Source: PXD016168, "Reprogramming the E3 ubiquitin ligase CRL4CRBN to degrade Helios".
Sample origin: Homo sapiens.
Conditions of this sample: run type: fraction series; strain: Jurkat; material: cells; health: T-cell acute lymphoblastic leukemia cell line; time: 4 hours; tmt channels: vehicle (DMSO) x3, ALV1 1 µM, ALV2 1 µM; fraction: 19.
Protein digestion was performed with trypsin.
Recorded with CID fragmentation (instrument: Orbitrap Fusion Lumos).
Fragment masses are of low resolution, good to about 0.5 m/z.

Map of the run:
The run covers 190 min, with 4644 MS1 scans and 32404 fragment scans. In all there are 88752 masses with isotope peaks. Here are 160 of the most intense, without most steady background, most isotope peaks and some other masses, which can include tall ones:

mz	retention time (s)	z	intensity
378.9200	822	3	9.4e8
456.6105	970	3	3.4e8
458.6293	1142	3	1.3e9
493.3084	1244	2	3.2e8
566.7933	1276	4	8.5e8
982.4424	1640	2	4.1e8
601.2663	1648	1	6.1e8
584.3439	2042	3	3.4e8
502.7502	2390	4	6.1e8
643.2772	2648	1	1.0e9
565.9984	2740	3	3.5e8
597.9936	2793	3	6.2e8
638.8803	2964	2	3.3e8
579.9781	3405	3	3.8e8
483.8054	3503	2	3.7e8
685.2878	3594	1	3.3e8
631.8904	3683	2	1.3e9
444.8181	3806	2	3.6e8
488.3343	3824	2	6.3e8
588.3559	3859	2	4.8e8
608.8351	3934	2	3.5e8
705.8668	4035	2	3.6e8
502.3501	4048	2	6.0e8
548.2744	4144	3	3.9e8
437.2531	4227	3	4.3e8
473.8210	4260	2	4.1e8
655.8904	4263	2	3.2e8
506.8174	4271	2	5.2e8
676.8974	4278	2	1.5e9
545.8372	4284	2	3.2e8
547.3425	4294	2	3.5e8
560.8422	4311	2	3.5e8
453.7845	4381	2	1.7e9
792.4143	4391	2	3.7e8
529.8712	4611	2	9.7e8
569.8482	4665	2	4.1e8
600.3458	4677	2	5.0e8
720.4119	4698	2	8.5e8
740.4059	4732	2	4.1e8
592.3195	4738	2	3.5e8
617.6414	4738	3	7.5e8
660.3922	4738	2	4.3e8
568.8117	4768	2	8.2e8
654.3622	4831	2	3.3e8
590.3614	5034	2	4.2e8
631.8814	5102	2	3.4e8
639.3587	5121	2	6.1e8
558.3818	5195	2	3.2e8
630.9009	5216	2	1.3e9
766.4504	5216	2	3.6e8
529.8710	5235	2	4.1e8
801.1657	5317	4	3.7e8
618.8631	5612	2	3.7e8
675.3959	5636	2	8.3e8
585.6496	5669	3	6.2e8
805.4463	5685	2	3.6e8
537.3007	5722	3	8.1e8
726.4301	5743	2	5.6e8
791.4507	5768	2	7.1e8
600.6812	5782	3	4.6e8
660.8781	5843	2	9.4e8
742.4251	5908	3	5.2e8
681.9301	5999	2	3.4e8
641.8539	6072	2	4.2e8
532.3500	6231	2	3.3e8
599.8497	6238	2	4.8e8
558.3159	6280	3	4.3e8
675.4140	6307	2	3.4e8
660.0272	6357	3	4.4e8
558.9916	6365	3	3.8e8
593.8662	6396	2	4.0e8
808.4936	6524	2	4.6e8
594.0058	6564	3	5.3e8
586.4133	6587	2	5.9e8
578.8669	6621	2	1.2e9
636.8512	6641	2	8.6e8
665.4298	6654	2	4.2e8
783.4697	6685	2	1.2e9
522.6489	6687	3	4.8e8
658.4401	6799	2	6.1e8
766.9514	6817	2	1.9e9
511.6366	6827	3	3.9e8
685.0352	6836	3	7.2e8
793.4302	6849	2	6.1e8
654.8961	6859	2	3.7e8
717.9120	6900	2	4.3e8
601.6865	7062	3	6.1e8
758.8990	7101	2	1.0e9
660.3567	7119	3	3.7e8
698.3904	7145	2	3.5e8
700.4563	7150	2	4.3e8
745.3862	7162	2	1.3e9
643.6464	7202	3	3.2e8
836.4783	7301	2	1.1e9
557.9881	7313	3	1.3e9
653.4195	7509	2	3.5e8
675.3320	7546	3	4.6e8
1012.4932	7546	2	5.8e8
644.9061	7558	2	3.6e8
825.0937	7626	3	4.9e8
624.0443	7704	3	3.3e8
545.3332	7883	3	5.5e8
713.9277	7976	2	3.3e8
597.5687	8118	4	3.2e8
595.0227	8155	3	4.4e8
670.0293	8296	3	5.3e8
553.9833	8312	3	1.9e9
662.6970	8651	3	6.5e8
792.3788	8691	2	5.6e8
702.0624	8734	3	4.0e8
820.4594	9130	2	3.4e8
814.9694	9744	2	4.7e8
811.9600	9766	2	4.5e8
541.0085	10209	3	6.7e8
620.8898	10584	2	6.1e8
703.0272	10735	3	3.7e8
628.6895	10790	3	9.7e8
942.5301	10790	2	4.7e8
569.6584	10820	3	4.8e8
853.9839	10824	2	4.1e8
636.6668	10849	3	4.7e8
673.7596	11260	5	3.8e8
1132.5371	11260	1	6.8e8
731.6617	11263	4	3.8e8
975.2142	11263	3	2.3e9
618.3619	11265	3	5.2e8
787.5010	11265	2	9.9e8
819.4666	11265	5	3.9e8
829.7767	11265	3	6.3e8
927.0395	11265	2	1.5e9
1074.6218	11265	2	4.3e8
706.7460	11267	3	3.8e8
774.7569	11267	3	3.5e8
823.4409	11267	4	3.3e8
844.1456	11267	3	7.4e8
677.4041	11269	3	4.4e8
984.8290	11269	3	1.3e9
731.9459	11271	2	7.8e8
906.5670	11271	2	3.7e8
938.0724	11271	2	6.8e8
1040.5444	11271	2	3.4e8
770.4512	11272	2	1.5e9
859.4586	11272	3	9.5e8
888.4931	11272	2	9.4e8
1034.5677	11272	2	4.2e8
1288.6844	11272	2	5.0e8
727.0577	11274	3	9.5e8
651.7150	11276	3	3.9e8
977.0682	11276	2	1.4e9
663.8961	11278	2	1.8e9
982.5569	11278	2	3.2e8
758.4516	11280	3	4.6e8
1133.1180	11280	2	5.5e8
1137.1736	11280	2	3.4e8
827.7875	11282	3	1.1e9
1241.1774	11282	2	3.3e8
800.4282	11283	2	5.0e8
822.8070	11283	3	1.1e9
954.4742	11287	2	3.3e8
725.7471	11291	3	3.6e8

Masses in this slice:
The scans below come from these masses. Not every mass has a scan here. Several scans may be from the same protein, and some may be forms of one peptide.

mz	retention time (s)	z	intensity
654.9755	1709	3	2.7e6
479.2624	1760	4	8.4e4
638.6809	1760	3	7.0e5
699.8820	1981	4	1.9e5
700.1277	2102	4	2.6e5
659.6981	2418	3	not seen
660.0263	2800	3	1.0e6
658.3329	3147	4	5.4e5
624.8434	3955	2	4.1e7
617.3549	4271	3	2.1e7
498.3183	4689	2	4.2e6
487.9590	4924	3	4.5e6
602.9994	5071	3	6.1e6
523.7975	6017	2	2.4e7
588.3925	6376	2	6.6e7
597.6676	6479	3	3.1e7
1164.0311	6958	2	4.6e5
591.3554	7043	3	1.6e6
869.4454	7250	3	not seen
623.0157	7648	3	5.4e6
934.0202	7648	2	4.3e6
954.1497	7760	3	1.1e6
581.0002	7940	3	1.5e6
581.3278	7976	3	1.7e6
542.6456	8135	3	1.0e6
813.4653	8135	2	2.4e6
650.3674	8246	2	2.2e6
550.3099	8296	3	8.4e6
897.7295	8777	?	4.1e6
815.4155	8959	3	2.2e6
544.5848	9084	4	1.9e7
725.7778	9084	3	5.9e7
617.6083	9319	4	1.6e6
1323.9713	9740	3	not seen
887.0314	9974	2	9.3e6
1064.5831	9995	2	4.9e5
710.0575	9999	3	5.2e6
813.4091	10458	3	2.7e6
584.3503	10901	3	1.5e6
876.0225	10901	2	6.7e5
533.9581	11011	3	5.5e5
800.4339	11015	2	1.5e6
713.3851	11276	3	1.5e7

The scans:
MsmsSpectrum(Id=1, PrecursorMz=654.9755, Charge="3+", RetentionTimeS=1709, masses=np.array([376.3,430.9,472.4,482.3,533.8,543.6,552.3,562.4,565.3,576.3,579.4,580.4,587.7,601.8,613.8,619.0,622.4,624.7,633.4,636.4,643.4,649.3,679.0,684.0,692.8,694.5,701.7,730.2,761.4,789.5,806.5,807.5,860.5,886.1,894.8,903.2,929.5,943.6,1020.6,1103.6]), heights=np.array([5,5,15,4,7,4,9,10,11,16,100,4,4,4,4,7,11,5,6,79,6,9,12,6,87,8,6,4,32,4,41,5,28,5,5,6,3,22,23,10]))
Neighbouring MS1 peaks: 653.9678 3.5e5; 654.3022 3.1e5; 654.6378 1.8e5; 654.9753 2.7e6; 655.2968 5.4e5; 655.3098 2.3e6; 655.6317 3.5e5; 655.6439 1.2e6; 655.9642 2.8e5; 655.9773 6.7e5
Best candidate: (tmt)-C(cam)GEGQVC(cam)HNLPGSYR
Certainty: secure, 99%
Identified fragments: 472.4 (y8++) | 482.3 (y4) | 552.3 (y9++) | 562.4 (y5-NH3) | 576.3 (b3) | 579.4 (y5) | 580.4 (y5 13C) | 601.8 (y10++) | 633.4 (b4) | 636.4 (b9++) | 649.3 (parent-H2O+++) | 684.0 (b10-H2O++) | 692.8 (b10++) | 694.5 (y12++) | 761.4 (b5) | 789.5 (y7-NH3) | 806.5 (y7) | 807.5 (y7 13C) | 860.5 (b6) | 886.1 (b14-H2O++) | 943.6 (y8) | 1020.6 (b7) | 1103.6 (y9)

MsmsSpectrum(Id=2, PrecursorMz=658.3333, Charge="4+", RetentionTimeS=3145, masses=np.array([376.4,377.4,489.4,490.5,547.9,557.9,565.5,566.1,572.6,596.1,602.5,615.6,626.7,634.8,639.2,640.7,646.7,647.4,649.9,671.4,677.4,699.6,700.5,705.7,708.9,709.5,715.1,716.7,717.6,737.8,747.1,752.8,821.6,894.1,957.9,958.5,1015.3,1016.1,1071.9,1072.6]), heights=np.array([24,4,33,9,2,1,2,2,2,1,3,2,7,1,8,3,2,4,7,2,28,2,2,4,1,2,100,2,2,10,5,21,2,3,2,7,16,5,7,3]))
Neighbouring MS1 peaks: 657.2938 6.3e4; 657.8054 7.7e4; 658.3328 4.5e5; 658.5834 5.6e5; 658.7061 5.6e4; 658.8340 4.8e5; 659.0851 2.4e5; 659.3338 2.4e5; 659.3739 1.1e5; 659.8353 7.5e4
Best candidate: (tmt)-HVVSC(cam)SSQDSTHC(cam)AENLLK(tmt)
Certainty: secure, 99%
Identified fragments: 376.4 (y1) | 377.4 (y1 13C) | 489.4 (y2) | 490.5 (y2 13C) | 565.5 (b3) | 602.5 (y3) | 639.2 (b15+++) | 677.4 (b16+++) | 700.5 (b11-H2O++) | 709.5 (b11++) | 715.1 (b17+++) | 716.7 (y4) | 752.8 (b18+++) | 957.9 (b15++) | 1015.3 (b16++) | 1071.9 (b17++)

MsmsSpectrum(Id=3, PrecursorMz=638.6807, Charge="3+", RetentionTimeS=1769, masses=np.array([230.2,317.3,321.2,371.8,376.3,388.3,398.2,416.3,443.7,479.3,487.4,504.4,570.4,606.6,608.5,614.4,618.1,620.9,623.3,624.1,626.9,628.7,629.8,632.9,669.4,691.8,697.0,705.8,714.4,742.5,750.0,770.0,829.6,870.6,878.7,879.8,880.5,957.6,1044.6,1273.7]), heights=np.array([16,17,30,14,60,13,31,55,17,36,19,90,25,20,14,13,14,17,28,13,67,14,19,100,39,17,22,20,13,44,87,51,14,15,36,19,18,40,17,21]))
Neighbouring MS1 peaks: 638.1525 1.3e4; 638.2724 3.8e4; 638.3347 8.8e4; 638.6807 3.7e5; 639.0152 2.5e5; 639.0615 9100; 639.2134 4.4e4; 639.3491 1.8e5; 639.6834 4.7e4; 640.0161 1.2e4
Best candidate: (tmt)-SVPGVC(cam)GASQTHQK(tmt)
Certainty: secure, 99%
Identified fragments: 317.3 (b1) | 321.2 (y3++) | 371.8 (y4++) | 376.3 (y1) | 388.3 (a2) | 416.3 (b2) | 479.3 (b8++) | 487.4 (y2-NH3) | 504.4 (y2) | 570.4 (b4) | 614.4 (y9-H2O++) | 623.3 (y9++ or y3-H2O) | 632.9 (parent-H2O+++) | 669.4 (b5) | 697.0 (b12-H2O++) | 705.8 (b12++) | 742.5 (y4) | 750.0 (y12++) | 770.0 (b13++) | 829.6 (b6) | 870.6 (y5) | 957.6 (y6 or b8) | 1044.6 (b9) | 1273.7 (b11)

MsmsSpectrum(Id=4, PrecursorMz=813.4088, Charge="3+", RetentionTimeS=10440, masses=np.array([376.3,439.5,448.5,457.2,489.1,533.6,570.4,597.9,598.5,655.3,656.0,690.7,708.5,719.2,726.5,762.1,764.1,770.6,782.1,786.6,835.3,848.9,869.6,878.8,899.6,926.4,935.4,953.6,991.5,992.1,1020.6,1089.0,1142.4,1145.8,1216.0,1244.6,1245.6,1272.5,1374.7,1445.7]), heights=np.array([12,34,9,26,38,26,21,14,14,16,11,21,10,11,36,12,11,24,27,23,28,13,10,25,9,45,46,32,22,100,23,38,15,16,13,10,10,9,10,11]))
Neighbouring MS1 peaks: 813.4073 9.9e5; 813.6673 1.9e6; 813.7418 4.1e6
Best candidate: (tmt)-HISQISVAEDDDESLLGHLM
Certainty: secure, 99%
Identified fragments: 439.5 (y4-H2O or b6-H2O++) | 448.5 (b6++) | 457.2 (y4) | 533.6 (b8++) | 570.4 (y5) | 597.9 (b9++) | 655.3 (b10++) | 726.5 (b18+++) | 770.6 (y7 or b12++) | 835.3 (b13++) | 869.6 (b14-H2O++) | 878.8 (b14++) | 899.6 (y8) | 926.4 (b15-H2O++ or b15-NH3++) | 935.4 (b15++) | 991.5 (b16++) | 1089.0 (b18++) | 1244.6 (y11)

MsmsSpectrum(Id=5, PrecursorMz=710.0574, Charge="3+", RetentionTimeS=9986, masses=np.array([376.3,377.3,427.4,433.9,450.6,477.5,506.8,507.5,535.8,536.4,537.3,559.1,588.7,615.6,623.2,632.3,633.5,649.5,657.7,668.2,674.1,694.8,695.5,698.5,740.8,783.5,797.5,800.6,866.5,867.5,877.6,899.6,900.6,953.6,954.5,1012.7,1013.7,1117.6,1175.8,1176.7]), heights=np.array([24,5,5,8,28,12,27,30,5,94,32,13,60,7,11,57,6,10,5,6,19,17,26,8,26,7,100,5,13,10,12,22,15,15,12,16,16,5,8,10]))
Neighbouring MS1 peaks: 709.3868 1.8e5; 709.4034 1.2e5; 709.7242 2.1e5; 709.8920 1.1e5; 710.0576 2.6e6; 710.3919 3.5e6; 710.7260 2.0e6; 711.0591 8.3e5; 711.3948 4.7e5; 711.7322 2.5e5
Best candidate: (tmt)-TSTLPAVLYSC(cam)GIC(cam)K(tmt)
Certainty: secure, 99%
Identified fragments: 376.3 (y1) | 377.3 (y1 13C) | 433.9 (y5++) | 450.6 (b7++) | 477.5 (y6++) | 506.8 (b8++) | 536.4 (y2) | 537.3 (y2 13C) | 559.1 (y7++) | 588.7 (b9++) | 615.6 (y8++) | 649.5 (y3) | 783.5 (b6-NH3) | 800.6 (b6) | 866.5 (y5) | 899.6 (b7 or y14++) | 953.6 (y6) | 1012.7 (b8) | 1175.8 (b9)

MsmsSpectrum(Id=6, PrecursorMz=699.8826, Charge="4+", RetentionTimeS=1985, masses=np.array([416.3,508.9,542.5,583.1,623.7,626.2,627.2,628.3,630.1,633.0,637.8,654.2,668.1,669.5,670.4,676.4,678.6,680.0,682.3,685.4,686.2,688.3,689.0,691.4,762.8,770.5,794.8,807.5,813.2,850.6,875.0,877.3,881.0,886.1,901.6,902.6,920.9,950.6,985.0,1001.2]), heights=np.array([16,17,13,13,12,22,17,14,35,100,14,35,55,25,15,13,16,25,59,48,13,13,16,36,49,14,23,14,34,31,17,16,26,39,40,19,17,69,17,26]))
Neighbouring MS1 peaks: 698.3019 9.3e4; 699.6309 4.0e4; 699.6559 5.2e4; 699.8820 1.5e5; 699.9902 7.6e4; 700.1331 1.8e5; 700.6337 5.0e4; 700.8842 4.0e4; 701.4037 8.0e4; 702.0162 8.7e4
Against scan 3, this peptide measures about 882.48 Da heavier. Shared peaks include scan 3's b2 and b5. Shifted by that mass, divided by the ion's charge: that scan's y4++ to 813.2 (y10++ here).
Best candidate: (tmt)-SVPGVC(cam)GASQTHQK(tmt)PQNGEK(tmt)
Certainty: secure, 99%
Identified fragments: 416.3 (b2) | 542.5 (y10+++ or a4) | 630.1 (y7++) | 633.0 (b14+++) | 669.5 (b5) | 676.4 (y4) | 794.8 (y18+++) | 813.2 (y10++) | 877.3 (y11++) | 901.6 (y6) | 902.6 (y6 13C) | 920.9 (y12++) | 985.0 (y14++)

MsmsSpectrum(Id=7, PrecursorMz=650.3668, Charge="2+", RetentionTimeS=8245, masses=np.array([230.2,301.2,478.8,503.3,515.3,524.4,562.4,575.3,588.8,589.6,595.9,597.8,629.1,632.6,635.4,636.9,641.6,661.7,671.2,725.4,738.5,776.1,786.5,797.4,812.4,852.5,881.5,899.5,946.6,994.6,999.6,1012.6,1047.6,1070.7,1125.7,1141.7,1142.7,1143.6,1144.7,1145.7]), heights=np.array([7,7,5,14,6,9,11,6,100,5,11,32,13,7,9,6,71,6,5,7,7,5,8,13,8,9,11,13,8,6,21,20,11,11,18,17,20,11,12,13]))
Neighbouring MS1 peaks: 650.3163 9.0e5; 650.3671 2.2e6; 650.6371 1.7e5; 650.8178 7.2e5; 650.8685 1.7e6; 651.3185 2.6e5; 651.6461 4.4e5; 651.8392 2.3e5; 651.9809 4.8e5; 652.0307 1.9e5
Best candidate: (tmt)-AFNYSSLLR
Certainty: secure, 99%
Identified fragments: 301.2 (b1) | 562.4 (b3) | 575.3 (y5) | 641.6 (parent-H2O++) | 725.4 (b4) | 738.5 (y6) | 812.4 (b5) | 852.5 (y7) | 881.5 (b6-H2O) | 899.5 (b6) | 994.6 (b7-H2O) | 999.6 (y8) | 1012.6 (b7) | 1125.7 (b8)

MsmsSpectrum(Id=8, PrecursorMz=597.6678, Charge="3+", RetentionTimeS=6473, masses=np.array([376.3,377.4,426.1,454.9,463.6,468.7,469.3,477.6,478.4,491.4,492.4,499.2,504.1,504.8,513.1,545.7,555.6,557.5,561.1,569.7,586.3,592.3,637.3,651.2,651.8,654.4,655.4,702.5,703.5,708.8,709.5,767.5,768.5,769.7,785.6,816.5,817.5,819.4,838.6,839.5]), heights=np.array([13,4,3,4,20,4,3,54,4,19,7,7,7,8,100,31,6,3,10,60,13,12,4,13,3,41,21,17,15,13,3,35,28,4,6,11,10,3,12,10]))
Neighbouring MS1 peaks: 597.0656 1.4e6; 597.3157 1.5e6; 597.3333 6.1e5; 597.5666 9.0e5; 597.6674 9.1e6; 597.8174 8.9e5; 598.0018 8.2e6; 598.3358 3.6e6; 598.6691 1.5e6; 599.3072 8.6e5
Best candidate: (tmt)-MILDNHALYDK(tmt)
Certainty: secure, 99%
Identified fragments: 376.3 (y1) | 377.4 (y1 13C) | 477.6 (b6++) | 491.4 (y2) | 492.4 (y2 13C) | 513.1 (b7++) | 545.7 (y7++) | 569.7 (b8++) | 651.2 (b9++) | 654.4 (y3) | 655.4 (y3 13C) | 702.5 (b4) | 708.8 (b10++) | 767.5 (y4) | 816.5 (b5) | 838.6 (y5)

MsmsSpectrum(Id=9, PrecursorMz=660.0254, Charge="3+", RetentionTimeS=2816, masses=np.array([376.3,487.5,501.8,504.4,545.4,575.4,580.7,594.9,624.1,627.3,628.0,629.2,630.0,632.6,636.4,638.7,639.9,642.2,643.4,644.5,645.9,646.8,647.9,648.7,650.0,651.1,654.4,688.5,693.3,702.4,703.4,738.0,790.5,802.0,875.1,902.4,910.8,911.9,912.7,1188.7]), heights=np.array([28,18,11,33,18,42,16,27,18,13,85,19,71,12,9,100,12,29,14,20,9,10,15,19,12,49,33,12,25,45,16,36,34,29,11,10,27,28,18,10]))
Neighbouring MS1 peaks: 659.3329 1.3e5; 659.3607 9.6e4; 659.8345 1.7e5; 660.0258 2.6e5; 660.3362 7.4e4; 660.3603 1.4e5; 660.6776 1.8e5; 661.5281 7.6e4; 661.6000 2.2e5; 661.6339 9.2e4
Best candidate: (tmt)-MR(cit)PGVAC(cam)SVSQAQK(tmt)
Certainty: favoured, 75%
Identified fragments: 376.3 (y1) | 501.8 (b7++) | 504.4 (y2) | 545.4 (b8++) | 575.4 (y3) | 594.9 (b9++) | 638.7 (b10++) | 693.3 (b11-H2O++) | 702.4 (b11++) | 703.4 (y4) | 738.0 (b12++) | 790.5 (y5) | 802.0 (b13++) | 1188.7 (b9)

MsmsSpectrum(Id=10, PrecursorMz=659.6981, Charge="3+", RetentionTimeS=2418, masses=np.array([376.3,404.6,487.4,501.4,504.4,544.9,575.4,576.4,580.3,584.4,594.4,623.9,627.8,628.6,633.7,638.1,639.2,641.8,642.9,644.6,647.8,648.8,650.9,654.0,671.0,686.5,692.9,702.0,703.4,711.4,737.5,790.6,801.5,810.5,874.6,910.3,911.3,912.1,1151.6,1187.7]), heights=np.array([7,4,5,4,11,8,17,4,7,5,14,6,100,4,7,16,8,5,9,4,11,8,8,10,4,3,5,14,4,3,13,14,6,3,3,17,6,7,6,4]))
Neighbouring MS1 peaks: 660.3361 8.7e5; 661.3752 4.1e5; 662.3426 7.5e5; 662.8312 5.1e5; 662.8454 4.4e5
Best candidate: (tmt)-MRPGVAC(cam)SVSQAQK(tmt)
Certainty: secure, 99%
Identified fragments: 376.3 (y1) | 487.4 (y2-NH3) | 501.4 (b7++) | 504.4 (y2) | 544.9 (b8++) | 575.4 (y3) | 576.4 (y3 13C) | 594.4 (b9++) | 638.1 (b10++) | 686.5 (y4-NH3) | 702.0 (b11++) | 703.4 (y4) | 737.5 (b12++) | 790.6 (y5) | 801.5 (b13++) | 1187.7 (b9)

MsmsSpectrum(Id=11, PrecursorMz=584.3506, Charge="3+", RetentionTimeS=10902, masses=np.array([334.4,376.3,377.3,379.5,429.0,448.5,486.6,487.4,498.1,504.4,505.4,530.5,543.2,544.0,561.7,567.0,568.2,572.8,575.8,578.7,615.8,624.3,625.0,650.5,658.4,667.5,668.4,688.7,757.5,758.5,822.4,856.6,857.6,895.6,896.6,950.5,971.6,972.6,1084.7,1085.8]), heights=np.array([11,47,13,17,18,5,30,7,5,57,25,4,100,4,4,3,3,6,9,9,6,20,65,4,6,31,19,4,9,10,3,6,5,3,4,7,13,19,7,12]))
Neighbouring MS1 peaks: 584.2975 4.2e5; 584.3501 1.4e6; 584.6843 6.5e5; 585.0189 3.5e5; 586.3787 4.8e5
Best candidate: (tmt)-SLEVVVDLYQK(tmt)
Certainty: secure, 99%
Identified fragments: 334.4 (y3++) | 376.3 (y1) | 377.3 (y1 13C) | 379.5 (b5++) | 429.0 (b6++) | 448.5 (y5++) | 486.6 (b7++) | 498.1 (y6++) | 504.4 (y2) | 505.4 (y2 13C) | 543.2 (b8++) | 578.7 (parent-H2O+++) | 624.3 (b9++) | 650.5 (y3-NH3) | 658.4 (b4) | 667.5 (y3) | 757.5 (b5) | 856.6 (b6) | 895.6 (y5) | 971.6 (b7) | 1084.7 (b8)

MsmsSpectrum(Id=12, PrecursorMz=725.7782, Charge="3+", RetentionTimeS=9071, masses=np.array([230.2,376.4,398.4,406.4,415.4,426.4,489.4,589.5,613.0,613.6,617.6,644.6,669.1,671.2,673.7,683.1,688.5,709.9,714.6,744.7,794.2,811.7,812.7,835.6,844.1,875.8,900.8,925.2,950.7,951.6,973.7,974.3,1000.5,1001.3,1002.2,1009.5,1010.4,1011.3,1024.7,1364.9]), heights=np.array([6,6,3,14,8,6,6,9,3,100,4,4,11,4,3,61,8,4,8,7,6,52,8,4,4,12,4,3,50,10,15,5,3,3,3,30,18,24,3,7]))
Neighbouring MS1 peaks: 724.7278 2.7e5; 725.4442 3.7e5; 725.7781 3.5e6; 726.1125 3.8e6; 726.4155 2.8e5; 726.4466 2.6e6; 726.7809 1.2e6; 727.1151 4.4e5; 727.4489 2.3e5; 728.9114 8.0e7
Best candidate: (tmt)-PVYVFDGK(tmt)PPQLK(tmt)
Certainty: secure, 99%
Identified fragments: 376.4 (y1) | 398.4 (a2) | 406.4 (y5++) | 426.4 (b2) | 489.4 (y2) | 589.5 (b3) | 613.6 (y7++) | 617.6 (y3) | 671.2 (y8++) | 683.1 (b8++) | 688.5 (b4) | 714.6 (y4) | 744.7 (y9++) | 794.2 (y10++) | 811.7 (y5) | 812.7 (y5 13C) | 835.6 (b5) | 844.1 (b11++) | 875.8 (y11++) | 900.8 (b12++) | 925.2 (y12++) | 950.7 (b6) | 951.6 (b6 13C) | 1364.9 (b8)

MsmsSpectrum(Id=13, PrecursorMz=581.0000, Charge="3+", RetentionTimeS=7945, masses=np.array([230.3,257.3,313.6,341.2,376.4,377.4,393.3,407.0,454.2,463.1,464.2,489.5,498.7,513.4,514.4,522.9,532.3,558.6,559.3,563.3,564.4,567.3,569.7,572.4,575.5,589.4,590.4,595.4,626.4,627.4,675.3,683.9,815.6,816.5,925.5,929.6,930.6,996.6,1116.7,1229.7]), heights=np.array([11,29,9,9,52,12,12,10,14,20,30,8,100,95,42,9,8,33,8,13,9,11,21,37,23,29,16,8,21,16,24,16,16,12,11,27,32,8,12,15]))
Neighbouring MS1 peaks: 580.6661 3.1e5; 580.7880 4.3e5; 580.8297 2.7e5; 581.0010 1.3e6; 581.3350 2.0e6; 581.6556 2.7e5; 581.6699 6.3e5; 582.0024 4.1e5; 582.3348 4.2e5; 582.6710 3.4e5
Best candidate: (tmt)-YPVPENWLHK(tmt)
Certainty: secure, 99%
Identified fragments: 257.3 (y2++) | 376.4 (y1) | 377.4 (y1 13C) | 393.3 (b1) | 407.0 (y4++) | 464.2 (y5++) | 513.4 (y2) | 514.4 (y2 13C) | 558.6 (b7++) | 589.4 (b3) | 626.4 (y3 or y8++) | 815.6 (b5) | 929.6 (b6)

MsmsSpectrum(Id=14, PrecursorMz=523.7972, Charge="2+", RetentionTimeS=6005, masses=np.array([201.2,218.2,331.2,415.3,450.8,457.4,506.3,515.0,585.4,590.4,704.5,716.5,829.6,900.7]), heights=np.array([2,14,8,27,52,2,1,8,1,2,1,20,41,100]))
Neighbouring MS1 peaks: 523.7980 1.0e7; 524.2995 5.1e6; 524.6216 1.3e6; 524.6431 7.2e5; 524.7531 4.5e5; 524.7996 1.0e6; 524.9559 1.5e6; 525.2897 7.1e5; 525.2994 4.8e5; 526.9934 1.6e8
Best candidate: (tmt)-INAGMLAQ
Certainty: secure, 99%
Identified fragments: 201.2 (y2-NH3) | 218.2 (y2) | 331.2 (y3) | 457.4 (b2) | 515.0 (parent-H2O++) | 585.4 (b4) | 590.4 (y6) | 716.5 (b5) | 829.6 (b6) | 900.7 (b7)

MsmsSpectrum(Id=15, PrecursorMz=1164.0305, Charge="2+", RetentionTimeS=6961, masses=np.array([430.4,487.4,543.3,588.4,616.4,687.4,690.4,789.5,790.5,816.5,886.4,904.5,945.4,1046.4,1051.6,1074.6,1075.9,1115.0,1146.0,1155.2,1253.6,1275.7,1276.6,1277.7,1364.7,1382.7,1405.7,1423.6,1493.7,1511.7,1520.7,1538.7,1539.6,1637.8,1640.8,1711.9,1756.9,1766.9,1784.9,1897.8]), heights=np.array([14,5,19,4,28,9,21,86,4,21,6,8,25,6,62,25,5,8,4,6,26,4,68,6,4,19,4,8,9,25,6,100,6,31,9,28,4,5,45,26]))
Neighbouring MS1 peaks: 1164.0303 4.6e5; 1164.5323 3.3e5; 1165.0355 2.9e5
Best candidate: (tmt)-AEGEAEEESDFDVFPSSPR
Certainty: secure, 99%
Identified fragments: 430.4 (b2) | 487.4 (b3) | 543.3 (y5) | 588.4 (a4) | 616.4 (b4) | 687.4 (b5) | 690.4 (y6) | 789.5 (y7) | 790.5 (y7 13C) | 816.5 (b6) | 886.4 (y8-H2O) | 904.5 (y8) | 945.4 (b7) | 1046.4 (a8) | 1051.6 (y9) | 1074.6 (b8) | 1155.2 (parent-H2O++) | 1253.6 (y11) | 1276.6 (b10) | 1277.7 (b10 13C) | 1364.7 (y12-H2O) | 1382.7 (y12) | 1405.7 (b11-H2O) | 1423.6 (b11) | 1493.7 (y13-H2O) | 1511.7 (y13) | 1520.7 (b12-H2O) | 1538.7 (b12) | 1539.6 (b12 13C) | 1637.8 (b13) | 1640.8 (y14) | 1711.9 (y15) | 1756.9 (a14) | 1766.9 (b14-H2O) | 1784.9 (b14) | 1897.8 (y17)

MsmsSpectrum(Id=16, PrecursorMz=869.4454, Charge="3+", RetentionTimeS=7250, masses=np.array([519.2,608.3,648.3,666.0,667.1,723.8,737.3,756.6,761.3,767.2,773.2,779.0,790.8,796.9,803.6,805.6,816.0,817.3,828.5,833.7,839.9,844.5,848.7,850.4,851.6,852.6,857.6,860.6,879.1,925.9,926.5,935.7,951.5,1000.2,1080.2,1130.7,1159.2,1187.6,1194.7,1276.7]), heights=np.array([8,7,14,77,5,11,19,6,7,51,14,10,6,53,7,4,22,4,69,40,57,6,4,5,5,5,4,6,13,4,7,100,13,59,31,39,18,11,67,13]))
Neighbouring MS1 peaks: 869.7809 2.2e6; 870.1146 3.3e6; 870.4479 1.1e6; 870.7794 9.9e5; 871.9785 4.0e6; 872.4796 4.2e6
Best candidate: (tmt)-VEGQLGC(cam)K(tmt)PEVTIEC(cam)TGAEA
Certainty: secure, 99%
Identified fragments: 608.3 (y6) | 666.0 (b8++) | 737.3 (y7) | 756.6 (b5) | 779.0 (b10++) | 828.5 (b11++) | 850.4 (y8) | 879.1 (b12++) | 925.9 (y15++) | 935.7 (b13++) | 951.5 (y9) | 1000.2 (b14++) | 1080.2 (b15++) | 1130.7 (b16++) | 1159.2 (b17++) | 1194.7 (b18++) | 1276.7 (y12)

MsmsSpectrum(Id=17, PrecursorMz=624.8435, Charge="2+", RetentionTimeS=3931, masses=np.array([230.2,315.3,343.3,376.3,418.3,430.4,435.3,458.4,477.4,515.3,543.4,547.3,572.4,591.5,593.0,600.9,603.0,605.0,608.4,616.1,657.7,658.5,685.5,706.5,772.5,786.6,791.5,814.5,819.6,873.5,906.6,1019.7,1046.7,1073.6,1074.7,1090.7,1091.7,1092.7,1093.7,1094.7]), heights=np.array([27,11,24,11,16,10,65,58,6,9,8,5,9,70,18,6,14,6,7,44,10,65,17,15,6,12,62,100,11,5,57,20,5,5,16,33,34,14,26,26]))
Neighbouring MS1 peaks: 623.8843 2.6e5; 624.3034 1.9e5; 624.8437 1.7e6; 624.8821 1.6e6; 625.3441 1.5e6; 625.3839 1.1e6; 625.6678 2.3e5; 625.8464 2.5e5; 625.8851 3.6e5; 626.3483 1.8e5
Best candidate: (tmt)-LDGGIEPYR
Certainty: secure, 99%
Identified fragments: 315.3 (a1) | 343.3 (b1) | 418.3 (y3-NH3) | 430.4 (a2) | 435.3 (y3) | 458.4 (b2) | 515.3 (b3) | 547.3 (y4-NH3) | 572.4 (b4) | 616.1 (parent-H2O++) | 685.5 (b5) | 786.6 (a6) | 791.5 (y7) | 814.5 (b6) | 906.6 (y8) | 1046.7 (a8) | 1074.7 (b8)

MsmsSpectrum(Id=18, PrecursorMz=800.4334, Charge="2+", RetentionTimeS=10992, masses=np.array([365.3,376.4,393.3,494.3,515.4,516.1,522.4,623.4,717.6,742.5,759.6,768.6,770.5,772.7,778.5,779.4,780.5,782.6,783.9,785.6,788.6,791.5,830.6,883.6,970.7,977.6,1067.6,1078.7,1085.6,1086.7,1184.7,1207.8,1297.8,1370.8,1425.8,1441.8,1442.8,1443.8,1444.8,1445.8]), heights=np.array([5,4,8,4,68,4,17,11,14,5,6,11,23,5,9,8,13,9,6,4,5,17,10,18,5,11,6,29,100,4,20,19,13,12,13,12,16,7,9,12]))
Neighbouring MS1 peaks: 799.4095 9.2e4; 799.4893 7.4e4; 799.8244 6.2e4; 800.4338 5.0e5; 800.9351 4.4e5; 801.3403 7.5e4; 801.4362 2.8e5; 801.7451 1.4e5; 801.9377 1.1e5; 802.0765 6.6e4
Best candidate: (tmt)-YETFISDVLQR
Certainty: secure, 99%
Identified fragments: 365.3 (a1) | 393.3 (b1) | 494.3 (a2) | 515.4 (y4) | 522.4 (b2) | 623.4 (b3) | 717.6 (y6) | 742.5 (a4) | 770.5 (b4) | 791.5 (parent-H2O++) | 830.6 (y7) | 883.6 (b5) | 970.7 (b6) | 977.6 (y8) | 1067.6 (b7-H2O) | 1078.7 (y9) | 1085.6 (b7) | 1086.7 (b7 13C) | 1184.7 (b8) | 1207.8 (y10) | 1297.8 (b9) | 1425.8 (b10)

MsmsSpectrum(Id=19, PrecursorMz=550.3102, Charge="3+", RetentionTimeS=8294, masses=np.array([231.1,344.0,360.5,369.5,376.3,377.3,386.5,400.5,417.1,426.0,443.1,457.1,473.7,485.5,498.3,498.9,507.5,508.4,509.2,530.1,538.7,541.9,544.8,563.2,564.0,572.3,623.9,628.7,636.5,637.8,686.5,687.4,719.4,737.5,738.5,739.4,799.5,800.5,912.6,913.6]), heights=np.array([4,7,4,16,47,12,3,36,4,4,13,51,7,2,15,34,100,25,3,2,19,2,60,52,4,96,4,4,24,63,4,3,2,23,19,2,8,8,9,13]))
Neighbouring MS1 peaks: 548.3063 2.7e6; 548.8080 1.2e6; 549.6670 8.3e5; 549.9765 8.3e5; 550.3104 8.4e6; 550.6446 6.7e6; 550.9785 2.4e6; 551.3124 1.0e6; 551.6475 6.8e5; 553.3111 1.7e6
Best candidate: (tmt)-HGFDLLTEMK(tmt)
Certainty: secure, 99%
Identified fragments: 369.5 (y4++) | 376.3 (y1) | 377.3 (y1 13C) | 400.5 (b5++) | 426.0 (y5++) | 457.1 (b6++) | 498.3 (b7-H2O++) | 507.5 (y2 or b7++) | 544.8 (parent-H2O+++) | 572.3 (b8++) | 636.5 (y3) | 637.8 (b9++) | 686.5 (b4) | 719.4 (y4-H2O) | 737.5 (y4) | 799.5 (b5) | 912.6 (b6)

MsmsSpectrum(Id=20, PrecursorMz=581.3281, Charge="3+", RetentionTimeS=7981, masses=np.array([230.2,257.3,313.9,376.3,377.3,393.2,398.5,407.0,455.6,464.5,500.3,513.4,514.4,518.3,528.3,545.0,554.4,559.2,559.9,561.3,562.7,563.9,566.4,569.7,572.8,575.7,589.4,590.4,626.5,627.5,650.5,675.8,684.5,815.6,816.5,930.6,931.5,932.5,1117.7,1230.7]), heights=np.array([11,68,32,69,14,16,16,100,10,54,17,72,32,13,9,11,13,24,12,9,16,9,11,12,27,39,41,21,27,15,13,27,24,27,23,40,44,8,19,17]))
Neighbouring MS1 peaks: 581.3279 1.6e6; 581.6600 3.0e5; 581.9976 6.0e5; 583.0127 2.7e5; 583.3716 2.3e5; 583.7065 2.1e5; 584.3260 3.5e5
Against scan 13, this peptide measures about 0.98 Da heavier. Shared peaks include that scan's b1, b3, b5, y1, y2, y2++, y4++ and y5++.
Best candidate: (tmt)-YPVPEN(deam)WLHK(tmt)
Certainty: probable, 95%
Identified fragments: 257.3 (y2++) | 313.9 (y3++) | 376.3 (y1) | 377.3 (y1 13C) | 393.2 (b1) | 407.0 (y4++) | 464.5 (y5++) | 513.4 (y2) | 514.4 (y2 13C) | 559.2 (b7++) | 561.3 (a3) | 575.7 (parent-H2O+++) | 589.4 (b3) | 626.5 (y3) | 675.8 (y9++ or b9-NH3++) | 815.6 (b5) | 930.6 (b6)

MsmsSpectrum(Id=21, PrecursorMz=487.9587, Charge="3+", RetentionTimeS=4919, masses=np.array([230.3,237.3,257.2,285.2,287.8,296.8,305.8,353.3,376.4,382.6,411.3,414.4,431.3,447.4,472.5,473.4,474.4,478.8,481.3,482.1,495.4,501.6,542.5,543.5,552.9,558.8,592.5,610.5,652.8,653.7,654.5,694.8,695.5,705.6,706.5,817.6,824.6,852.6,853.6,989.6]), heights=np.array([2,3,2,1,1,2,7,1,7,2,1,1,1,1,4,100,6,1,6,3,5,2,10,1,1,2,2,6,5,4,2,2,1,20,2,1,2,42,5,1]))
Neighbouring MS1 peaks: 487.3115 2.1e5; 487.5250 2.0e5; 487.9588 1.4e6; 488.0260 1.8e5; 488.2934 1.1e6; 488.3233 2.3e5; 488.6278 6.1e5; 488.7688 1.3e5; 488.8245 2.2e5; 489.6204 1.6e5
Best candidate: (tmt)-ALQYFHPK(tmt)
Certainty: secure, 99%
Identified fragments: 237.3 (y2++) | 305.8 (y3++) | 376.4 (y1) | 473.4 (y2) | 474.4 (y2 13C) | 482.1 (parent-H2O+++) | 495.4 (b6++) | 542.5 (b3) | 543.5 (b3 13C) | 610.5 (y3) | 705.6 (b4) | 706.5 (b4 13C) | 852.6 (b5) | 853.6 (b5 13C) | 989.6 (b6)

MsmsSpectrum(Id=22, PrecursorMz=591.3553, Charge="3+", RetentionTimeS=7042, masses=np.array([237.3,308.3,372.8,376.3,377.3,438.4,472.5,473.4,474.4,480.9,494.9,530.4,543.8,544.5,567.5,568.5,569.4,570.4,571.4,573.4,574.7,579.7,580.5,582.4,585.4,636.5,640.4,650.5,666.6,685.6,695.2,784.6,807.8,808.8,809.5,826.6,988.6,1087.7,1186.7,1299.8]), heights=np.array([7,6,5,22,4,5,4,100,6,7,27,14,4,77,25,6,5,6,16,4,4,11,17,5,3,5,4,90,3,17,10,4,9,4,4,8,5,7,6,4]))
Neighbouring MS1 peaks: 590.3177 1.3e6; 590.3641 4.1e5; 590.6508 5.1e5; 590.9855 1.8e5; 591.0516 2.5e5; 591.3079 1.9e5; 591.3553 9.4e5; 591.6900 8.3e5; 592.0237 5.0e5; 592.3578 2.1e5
Best candidate: (tmt)-NRDEMLVVLPK(tmt)
Certainty: secure, 99%
Identified fragments: 237.3 (y2++) | 308.3 (b3++) | 372.8 (b4++) | 376.3 (y1) | 377.3 (y1 13C) | 438.4 (b5++) | 472.5 (a2) | 473.4 (y2) | 474.4 (y2 13C) | 494.9 (b6++) | 544.5 (b7++) | 570.4 (y8-H2O++) | 579.7 (y8++) | 650.5 (b9++) | 685.6 (y4) | 784.6 (y5) | 988.6 (b6) | 1087.7 (b7) | 1186.7 (b8) | 1299.8 (b9)

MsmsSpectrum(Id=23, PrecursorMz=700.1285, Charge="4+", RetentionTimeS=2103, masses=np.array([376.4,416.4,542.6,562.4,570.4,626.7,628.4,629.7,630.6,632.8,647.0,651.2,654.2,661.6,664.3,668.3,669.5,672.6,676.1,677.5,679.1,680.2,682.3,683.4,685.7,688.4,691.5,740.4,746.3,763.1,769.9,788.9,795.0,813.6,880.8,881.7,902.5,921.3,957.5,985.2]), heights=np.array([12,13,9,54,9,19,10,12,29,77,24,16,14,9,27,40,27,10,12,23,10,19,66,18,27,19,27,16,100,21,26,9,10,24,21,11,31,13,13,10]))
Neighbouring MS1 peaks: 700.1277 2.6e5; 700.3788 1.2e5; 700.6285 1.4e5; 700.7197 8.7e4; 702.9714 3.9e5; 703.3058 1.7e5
Relative to scan 6, the neutral mass is about 0.98 Da heavier. Recurring here: that scan's b2, b14+++, y10++, y12++ and y14++.
Best candidate: (tmt)-SVPGVC(cam)GASQTHQK(tmt)PQN(deam)GEK(tmt)
Certainty: probable, 95%
Identified fragments: 376.4 (y1) | 416.4 (b2) | 562.4 (y3) | 570.4 (b4) | 630.6 (y7++) | 632.8 (b14+++) | 677.5 (y4) | 746.3 (b17+++) | 769.9 (b13++) | 813.6 (y10++) | 902.5 (y6) | 921.3 (y12++) | 957.5 (b8) | 985.2 (y14++)

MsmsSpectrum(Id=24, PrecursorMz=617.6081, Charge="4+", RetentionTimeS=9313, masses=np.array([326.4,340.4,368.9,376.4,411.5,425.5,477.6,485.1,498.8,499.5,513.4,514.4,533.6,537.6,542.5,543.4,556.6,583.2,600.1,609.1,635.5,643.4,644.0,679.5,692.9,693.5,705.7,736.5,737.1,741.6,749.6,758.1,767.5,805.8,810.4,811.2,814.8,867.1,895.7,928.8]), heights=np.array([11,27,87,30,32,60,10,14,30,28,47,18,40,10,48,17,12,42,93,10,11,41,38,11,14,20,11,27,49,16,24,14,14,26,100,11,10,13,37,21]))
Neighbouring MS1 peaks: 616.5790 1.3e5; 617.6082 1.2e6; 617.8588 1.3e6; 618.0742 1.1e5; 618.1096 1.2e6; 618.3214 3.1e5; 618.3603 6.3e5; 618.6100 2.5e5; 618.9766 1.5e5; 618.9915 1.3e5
Best candidate: (tmt)-VNVHGIFSVSSASLVEVHK(tmt)
Certainty: secure, 99%
Identified fragments: 340.4 (b4++) | 368.9 (b5++) | 376.4 (y1) | 425.5 (b6++) | 477.6 (y6++) | 498.8 (b7++) | 513.4 (y2) | 542.5 (b3 or b8++) | 556.6 (y8++) | 600.1 (y9++) | 635.5 (b10++) | 643.4 (y10++) | 679.5 (b4) | 692.9 (y11++) | 705.7 (b12-H2O++) | 736.5 (b5 or y12++) | 741.6 (y4) | 758.1 (b13++) | 810.4 (y13++) | 814.8 (b14++) | 928.8 (b16++)

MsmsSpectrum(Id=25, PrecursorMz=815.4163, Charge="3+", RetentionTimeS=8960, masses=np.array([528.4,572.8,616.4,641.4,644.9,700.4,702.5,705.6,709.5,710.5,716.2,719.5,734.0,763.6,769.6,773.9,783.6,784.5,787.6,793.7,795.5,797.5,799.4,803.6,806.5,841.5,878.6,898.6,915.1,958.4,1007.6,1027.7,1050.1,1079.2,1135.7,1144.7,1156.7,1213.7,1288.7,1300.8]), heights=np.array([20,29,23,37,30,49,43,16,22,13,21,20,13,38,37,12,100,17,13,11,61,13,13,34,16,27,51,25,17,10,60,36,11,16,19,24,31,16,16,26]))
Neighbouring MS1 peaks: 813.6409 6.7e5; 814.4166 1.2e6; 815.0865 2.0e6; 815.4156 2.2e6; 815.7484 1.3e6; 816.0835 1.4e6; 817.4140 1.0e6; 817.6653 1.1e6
Best candidate: (tmt)-ANLLQEEEGSHEDFSQLLR
Certainty: secure, 99%
Identified fragments: 528.4 (b3) | 572.8 (y9++) | 616.4 (y5 or y10++) | 641.4 (b4) | 644.9 (y11++) | 709.5 (y12++) | 719.5 (b11++) | 763.6 (y6) | 769.6 (b5) | 773.9 (y13++) | 841.5 (b13++) | 878.6 (y7) | 898.6 (b6) | 915.1 (b14++) | 1007.6 (y8) | 1027.7 (b7) | 1079.2 (b17++) | 1135.7 (b18++) | 1144.7 (y9) | 1156.7 (b8) | 1213.7 (b9) | 1288.7 (y11) | 1300.8 (b10)

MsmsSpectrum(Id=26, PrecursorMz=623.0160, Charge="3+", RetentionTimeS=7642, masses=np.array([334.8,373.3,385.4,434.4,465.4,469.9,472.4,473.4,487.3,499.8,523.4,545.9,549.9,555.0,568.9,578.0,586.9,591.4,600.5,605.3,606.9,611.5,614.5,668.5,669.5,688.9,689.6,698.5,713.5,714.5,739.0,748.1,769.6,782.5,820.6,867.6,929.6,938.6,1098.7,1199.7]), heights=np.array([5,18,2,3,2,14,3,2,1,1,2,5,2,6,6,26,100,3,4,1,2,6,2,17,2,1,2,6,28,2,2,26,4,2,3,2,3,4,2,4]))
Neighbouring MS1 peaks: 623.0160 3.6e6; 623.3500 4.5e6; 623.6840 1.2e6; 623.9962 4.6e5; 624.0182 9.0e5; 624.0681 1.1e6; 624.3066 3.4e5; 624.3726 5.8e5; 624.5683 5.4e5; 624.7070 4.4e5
Best candidate: (tmt)-VLGDVPGAC(cam)TPVVPTR
Certainty: secure, 99%
Identified fragments: 334.8 (y6++) | 373.3 (y3) | 385.4 (y7++) | 469.9 (b8++) | 472.4 (y4) | 549.9 (b9++) | 568.9 (y11-H2O++) | 578.0 (y11++) | 591.4 (b10-H2O++) | 600.5 (b10++) | 614.5 (b4) | 668.5 (y6) | 669.5 (y6 13C) | 698.5 (b12++) | 713.5 (b5) | 714.5 (b5 13C) | 739.0 (b13-H2O++) | 748.1 (b13++) | 769.6 (y7) | 867.6 (b7) | 929.6 (y8) | 938.6 (b8) | 1098.7 (b9) | 1199.7 (b10)

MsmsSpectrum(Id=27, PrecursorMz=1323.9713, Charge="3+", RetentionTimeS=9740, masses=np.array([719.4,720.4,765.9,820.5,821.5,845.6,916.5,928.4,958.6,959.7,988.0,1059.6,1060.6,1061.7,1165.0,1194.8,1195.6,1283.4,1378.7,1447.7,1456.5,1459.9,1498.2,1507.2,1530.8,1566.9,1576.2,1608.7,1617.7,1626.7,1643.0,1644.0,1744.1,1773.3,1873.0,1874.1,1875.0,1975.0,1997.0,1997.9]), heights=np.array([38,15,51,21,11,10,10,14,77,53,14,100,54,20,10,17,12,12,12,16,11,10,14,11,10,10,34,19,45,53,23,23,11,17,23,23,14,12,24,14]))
Best candidate: (tmt)-SPAGTTTLTPSSQALTETPTSSDWQSTDATPTLTNSS at M+1
Certainty: favoured, 70%
Other contenders: (tmt)-SPAGTTTLTPSSQ(deam)ALTETPTSSDWQSTDATPTLTNSS (outside chance, 20%)
The 1 Da shift has two readings: isotope or deamidation.
Identified fragments (first sequence): 719.4 (y7) | 720.4 (y7 13C) | 820.5 (y8) | 821.5 (y8 13C) | 845.6 (b7) | 958.6 (b8) | 959.7 (b8 13C) | 988.0 (b18++) | 1059.6 (b9) | 1060.6 (b9 13C) | 1530.8 (b28-H2O++) | 1643.0 (b15) | 1644.0 (b15 13C) | 1744.1 (b16) | 1873.0 (b17) | 1874.1 (b17 13C)

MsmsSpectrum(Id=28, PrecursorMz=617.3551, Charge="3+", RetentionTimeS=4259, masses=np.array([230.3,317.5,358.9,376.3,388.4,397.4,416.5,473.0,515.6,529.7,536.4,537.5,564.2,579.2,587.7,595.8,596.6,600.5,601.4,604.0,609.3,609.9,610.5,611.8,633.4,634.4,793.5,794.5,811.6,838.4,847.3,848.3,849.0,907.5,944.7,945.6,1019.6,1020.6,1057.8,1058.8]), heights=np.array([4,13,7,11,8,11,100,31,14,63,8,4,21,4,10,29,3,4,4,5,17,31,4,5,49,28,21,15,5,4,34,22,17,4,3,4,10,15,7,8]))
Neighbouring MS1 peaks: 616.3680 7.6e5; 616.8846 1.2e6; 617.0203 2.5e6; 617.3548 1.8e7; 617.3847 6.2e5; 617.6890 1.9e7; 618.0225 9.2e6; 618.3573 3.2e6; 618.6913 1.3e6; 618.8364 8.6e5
Best candidate: (tmt)-K(tmt)EDLIC(cam)PC(cam)K(tmt)
Certainty: secure, 99%
Identified fragments: 317.5 (y3++) | 358.9 (b2++) | 376.3 (y1) | 397.4 (y4++) | 416.5 (b3++) | 473.0 (b4++) | 529.7 (b5++) | 536.4 (y2) | 600.5 (b6-H2O++) | 609.3 (b6++) | 633.4 (y3) | 793.5 (y4) | 944.7 (b4) | 1019.6 (y6) | 1057.8 (b5)

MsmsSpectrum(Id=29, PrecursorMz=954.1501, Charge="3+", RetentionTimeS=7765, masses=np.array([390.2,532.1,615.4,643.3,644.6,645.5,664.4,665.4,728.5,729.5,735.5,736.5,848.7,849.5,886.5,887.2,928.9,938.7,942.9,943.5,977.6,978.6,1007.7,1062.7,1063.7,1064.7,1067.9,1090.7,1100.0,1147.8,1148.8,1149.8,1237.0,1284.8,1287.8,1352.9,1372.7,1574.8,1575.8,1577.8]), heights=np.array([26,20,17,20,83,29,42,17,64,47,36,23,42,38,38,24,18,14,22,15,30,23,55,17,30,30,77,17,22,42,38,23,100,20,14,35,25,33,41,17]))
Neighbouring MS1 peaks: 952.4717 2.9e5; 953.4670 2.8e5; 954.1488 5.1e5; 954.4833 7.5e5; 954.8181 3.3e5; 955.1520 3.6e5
Best candidate: (tmt)-C(cam)PQLPGGGAQMYSHGIELAC(cam)QK(tmt)
Certainty: secure, 99%
Identified fragments: 390.2 (b1) | 615.4 (b3) | 643.3 (y9++) | 664.4 (y3) | 665.4 (y3 13C) | 728.5 (b4) | 735.5 (y4) | 848.7 (y5) | 942.9 (b16++) | 977.6 (y6) | 1063.7 (b18++) | 1090.7 (y7) | 1147.8 (y8) | 1148.8 (y8 13C) | 1284.8 (y9)

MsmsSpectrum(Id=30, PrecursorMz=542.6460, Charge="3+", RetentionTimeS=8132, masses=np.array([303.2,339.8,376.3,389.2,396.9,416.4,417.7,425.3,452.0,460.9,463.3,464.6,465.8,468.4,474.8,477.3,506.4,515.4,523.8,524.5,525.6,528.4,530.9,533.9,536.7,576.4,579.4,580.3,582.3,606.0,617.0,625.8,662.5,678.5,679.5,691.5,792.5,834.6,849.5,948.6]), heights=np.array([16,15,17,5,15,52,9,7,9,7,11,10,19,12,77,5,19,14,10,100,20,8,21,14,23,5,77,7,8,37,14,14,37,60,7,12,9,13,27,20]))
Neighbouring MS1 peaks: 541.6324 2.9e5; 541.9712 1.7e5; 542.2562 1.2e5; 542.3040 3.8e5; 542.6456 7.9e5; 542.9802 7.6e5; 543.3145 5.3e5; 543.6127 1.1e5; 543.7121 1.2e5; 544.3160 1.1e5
Best candidate: (tmt)-LNAYTGVVYLQR
Certainty: secure, 99%
Identified fragments: 303.2 (y2) | 339.8 (y5++) | 389.2 (y6++) | 416.4 (y3) | 425.3 (b6++) | 465.8 (b7-H2O++) | 468.4 (y8++) | 474.8 (b7++) | 515.4 (b8-H2O++) | 524.5 (b8++) | 528.4 (b3) | 536.7 (parent-H2O+++) | 576.4 (y10-H2O++) | 579.4 (y4) | 580.3 (y4 13C) | 606.0 (b9++) | 662.5 (b10++) | 678.5 (y5) | 679.5 (y5 13C) | 691.5 (b4) | 792.5 (b5) | 834.6 (y7) | 849.5 (b6) | 948.6 (b7)

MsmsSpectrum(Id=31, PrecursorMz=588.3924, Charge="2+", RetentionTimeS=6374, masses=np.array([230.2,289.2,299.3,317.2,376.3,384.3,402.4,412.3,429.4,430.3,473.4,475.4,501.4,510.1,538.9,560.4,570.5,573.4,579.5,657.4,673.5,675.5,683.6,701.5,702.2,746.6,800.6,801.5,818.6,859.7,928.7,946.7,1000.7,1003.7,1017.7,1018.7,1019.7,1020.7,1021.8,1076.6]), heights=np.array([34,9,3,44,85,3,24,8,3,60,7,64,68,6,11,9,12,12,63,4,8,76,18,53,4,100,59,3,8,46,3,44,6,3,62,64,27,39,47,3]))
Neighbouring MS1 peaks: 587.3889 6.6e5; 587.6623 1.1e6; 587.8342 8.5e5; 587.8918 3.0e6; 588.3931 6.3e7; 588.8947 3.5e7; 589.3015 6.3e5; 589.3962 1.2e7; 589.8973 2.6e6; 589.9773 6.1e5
Best candidate: (tmt)-SIASLVK(tmt)
Certainty: probable, 85%
Identified fragments: 289.2 (a1) | 317.2 (b1) | 376.3 (y1) | 402.4 (a2) | 412.3 (b2-H2O) | 430.3 (b2) | 473.4 (a3) | 475.4 (y2) | 501.4 (b3) | 560.4 (a4) | 570.5 (y3-H2O or b4-H2O) | 579.5 (parent-H2O++) | 657.4 (y4-H2O) | 673.5 (a5) | 675.5 (y4) | 683.6 (b5-H2O) | 701.5 (b5) | 746.6 (y5) | 800.6 (b6) | 801.5 (b6 13C) | 859.7 (y6)

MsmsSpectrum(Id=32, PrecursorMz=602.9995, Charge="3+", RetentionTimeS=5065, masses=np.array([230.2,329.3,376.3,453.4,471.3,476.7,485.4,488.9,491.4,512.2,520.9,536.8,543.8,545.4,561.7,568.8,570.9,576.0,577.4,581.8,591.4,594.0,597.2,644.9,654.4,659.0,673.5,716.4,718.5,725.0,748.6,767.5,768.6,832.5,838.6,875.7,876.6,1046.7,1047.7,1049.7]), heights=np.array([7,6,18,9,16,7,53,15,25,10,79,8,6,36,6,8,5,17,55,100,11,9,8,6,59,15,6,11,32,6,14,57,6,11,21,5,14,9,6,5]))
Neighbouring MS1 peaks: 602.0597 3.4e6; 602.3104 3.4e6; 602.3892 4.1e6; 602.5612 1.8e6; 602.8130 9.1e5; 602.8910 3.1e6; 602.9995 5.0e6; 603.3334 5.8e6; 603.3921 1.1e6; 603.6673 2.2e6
Compared with scan 8, this peptide measures about 16.00 Da heavier. Shared peaks include scan 8's y1, y2, y3, y4, y5 and y7++. Moved by the same mass, divided by the ion's charge: that scan's b4 to 718.5, b5 to 832.5, b6++ to 485.4, b7++ to 520.9, b8++ to 577.4.
Best candidate: (tmt)-M(ox)ILDNHALYDK(tmt)
Certainty: secure, 99%
Identified fragments: 376.3 (y1) | 485.4 (b6++) | 491.4 (y2) | 512.2 (b7-H2O++ or b7-NH3++) | 520.9 (b7++) | 545.4 (y7++) | 577.4 (b8++) | 594.0 (y8-H2O++) | 597.2 (parent-H2O+++) | 654.4 (y3) | 659.0 (b9++) | 718.5 (b4) | 767.5 (y4) | 768.6 (y4 13C) | 832.5 (b5) | 838.6 (y5)

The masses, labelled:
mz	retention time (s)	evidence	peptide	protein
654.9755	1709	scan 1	(tmt)-C(cam)GEGQVC(cam)HNLPGSYR	FBLN2
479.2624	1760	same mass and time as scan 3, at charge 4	(tmt)-SVPGVC(cam)GASQTHQK(tmt)	DDX52
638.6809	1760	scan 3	(tmt)-SVPGVC(cam)GASQTHQK(tmt)	DDX52
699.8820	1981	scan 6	(tmt)-SVPGVC(cam)GASQTHQK(tmt)PQNGEK(tmt)	DDX52
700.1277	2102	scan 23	(tmt)-SVPGVC(cam)GASQTHQK(tmt)PQN(deam)GEK(tmt)	DDX52
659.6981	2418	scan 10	(tmt)-MRPGVAC(cam)SVSQAQK(tmt)	RPL9
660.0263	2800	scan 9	(tmt)-MR(cit)PGVAC(cam)SVSQAQK(tmt) (uncertain)	RPL9, if the peptide is right
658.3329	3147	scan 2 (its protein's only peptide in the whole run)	(tmt)-HVVSC(cam)SSQDSTHC(cam)AENLLK(tmt)	XRCC1 (rests on one peptide)
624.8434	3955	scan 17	(tmt)-LDGGIEPYR	RCOR1
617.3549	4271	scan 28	(tmt)-K(tmt)EDLIC(cam)PC(cam)K(tmt)	ROCK1
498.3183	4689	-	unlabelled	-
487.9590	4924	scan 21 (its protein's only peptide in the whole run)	(tmt)-ALQYFHPK(tmt)	ISG20L2 (rests on one peptide)
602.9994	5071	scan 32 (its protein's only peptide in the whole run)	(tmt)-M(ox)ILDNHALYDK(tmt)	DNTT (rests on one peptide)
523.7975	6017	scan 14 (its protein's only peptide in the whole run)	(tmt)-INAGMLAQ	RPA3 (rests on one peptide)
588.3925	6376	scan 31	(tmt)-SIASLVK(tmt)	RCOR1
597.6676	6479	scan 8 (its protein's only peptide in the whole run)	(tmt)-MILDNHALYDK(tmt)	DNTT (rests on one peptide)
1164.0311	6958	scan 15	(tmt)-AEGEAEEESDFDVFPSSPR	CDC37L1
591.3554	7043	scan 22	(tmt)-NRDEMLVVLPK(tmt)	SMG1
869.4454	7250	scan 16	(tmt)-VEGQLGC(cam)K(tmt)PEVTIEC(cam)TGAEA	SORD
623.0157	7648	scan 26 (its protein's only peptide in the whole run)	(tmt)-VLGDVPGAC(cam)TPVVPTR	ZNHIT2 (rests on one peptide)
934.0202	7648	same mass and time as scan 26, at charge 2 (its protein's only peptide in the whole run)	(tmt)-VLGDVPGAC(cam)TPVVPTR	ZNHIT2 (rests on one peptide)
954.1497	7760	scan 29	(tmt)-C(cam)PQLPGGGAQMYSHGIELAC(cam)QK(tmt)	CDC37L1
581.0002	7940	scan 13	(tmt)-YPVPENWLHK(tmt)	FEN1
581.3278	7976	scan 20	(tmt)-YPVPEN(deam)WLHK(tmt)	FEN1
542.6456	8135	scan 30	(tmt)-LNAYTGVVYLQR	FBLN2
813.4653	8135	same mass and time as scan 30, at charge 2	(tmt)-LNAYTGVVYLQR	FBLN2
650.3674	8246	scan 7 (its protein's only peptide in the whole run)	(tmt)-AFNYSSLLR	ZNF816 (or a close relative) (rests on one peptide)
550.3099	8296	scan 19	(tmt)-HGFDLLTEMK(tmt)	SMG1
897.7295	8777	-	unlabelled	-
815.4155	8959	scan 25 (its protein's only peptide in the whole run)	(tmt)-ANLLQEEEGSHEDFSQLLR	SYNE3 (rests on one peptide)
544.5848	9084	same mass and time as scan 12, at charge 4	(tmt)-PVYVFDGK(tmt)PPQLK(tmt)	FEN1
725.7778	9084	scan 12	(tmt)-PVYVFDGK(tmt)PPQLK(tmt)	FEN1
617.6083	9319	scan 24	(tmt)-VNVHGIFSVSSASLVEVHK(tmt)	HSPA4
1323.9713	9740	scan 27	(tmt)-SPAGTTTLTPSSQALTETPTSSDWQSTDATPTLTNSS at M+1 (uncertain)	GSK3A
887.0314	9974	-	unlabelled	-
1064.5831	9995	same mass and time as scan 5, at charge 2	(tmt)-TSTLPAVLYSC(cam)GIC(cam)K(tmt)	PHF14
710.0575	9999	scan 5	(tmt)-TSTLPAVLYSC(cam)GIC(cam)K(tmt)	PHF14
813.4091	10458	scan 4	(tmt)-HISQISVAEDDDESLLGHLM	HINT1
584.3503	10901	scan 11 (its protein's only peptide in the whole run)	(tmt)-SLEVVVDLYQK(tmt)	MON2 (rests on one peptide)
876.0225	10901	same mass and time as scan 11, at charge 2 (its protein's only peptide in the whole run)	(tmt)-SLEVVVDLYQK(tmt)	MON2 (rests on one peptide)
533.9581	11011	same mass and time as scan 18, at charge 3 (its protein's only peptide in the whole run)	(tmt)-YETFISDVLQR	UXT (rests on one peptide)
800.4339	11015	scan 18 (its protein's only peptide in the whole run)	(tmt)-YETFISDVLQR	UXT (rests on one peptide)
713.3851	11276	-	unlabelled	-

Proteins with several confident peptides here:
- Scans 1 and 30: 2 peptides of Fibulin-2 (FBLN2, P98095). These scans cover residues 869-883 and 1135-1146 of its 1184 residues.
- Scans 3, 6 and 23: 2 peptides of Probable ATP-dependent RNA helicase DDX52 (DDX52, Q9Y2R4). These scans cover residues 54-73 of its 599 residues.
- Scans 12, 13 and 20: 2 peptides of Flap endonuclease 1 (FEN1, P39748). These scans cover residues 81-93 and 268-277 of its 380 residues.
- Scans 15 and 29: 2 peptides of Hsp90 co-chaperone Cdc37-like 1 (CDC37L1, Q7L3B6). These scans cover residues 16-56 of its 337 residues.
- Scans 17 and 31: 2 peptides of REST corepressor 1 (RCOR1, Q9UKL0). These scans cover residues 225-231 and 366-374 of its 485 residues.
- Scans 19 and 22: 2 peptides of Serine/threonine-protein kinase SMG1 (SMG1, Q96Q15). These scans cover residues 1050-1059 and 2477-2487 of its 3661 residues.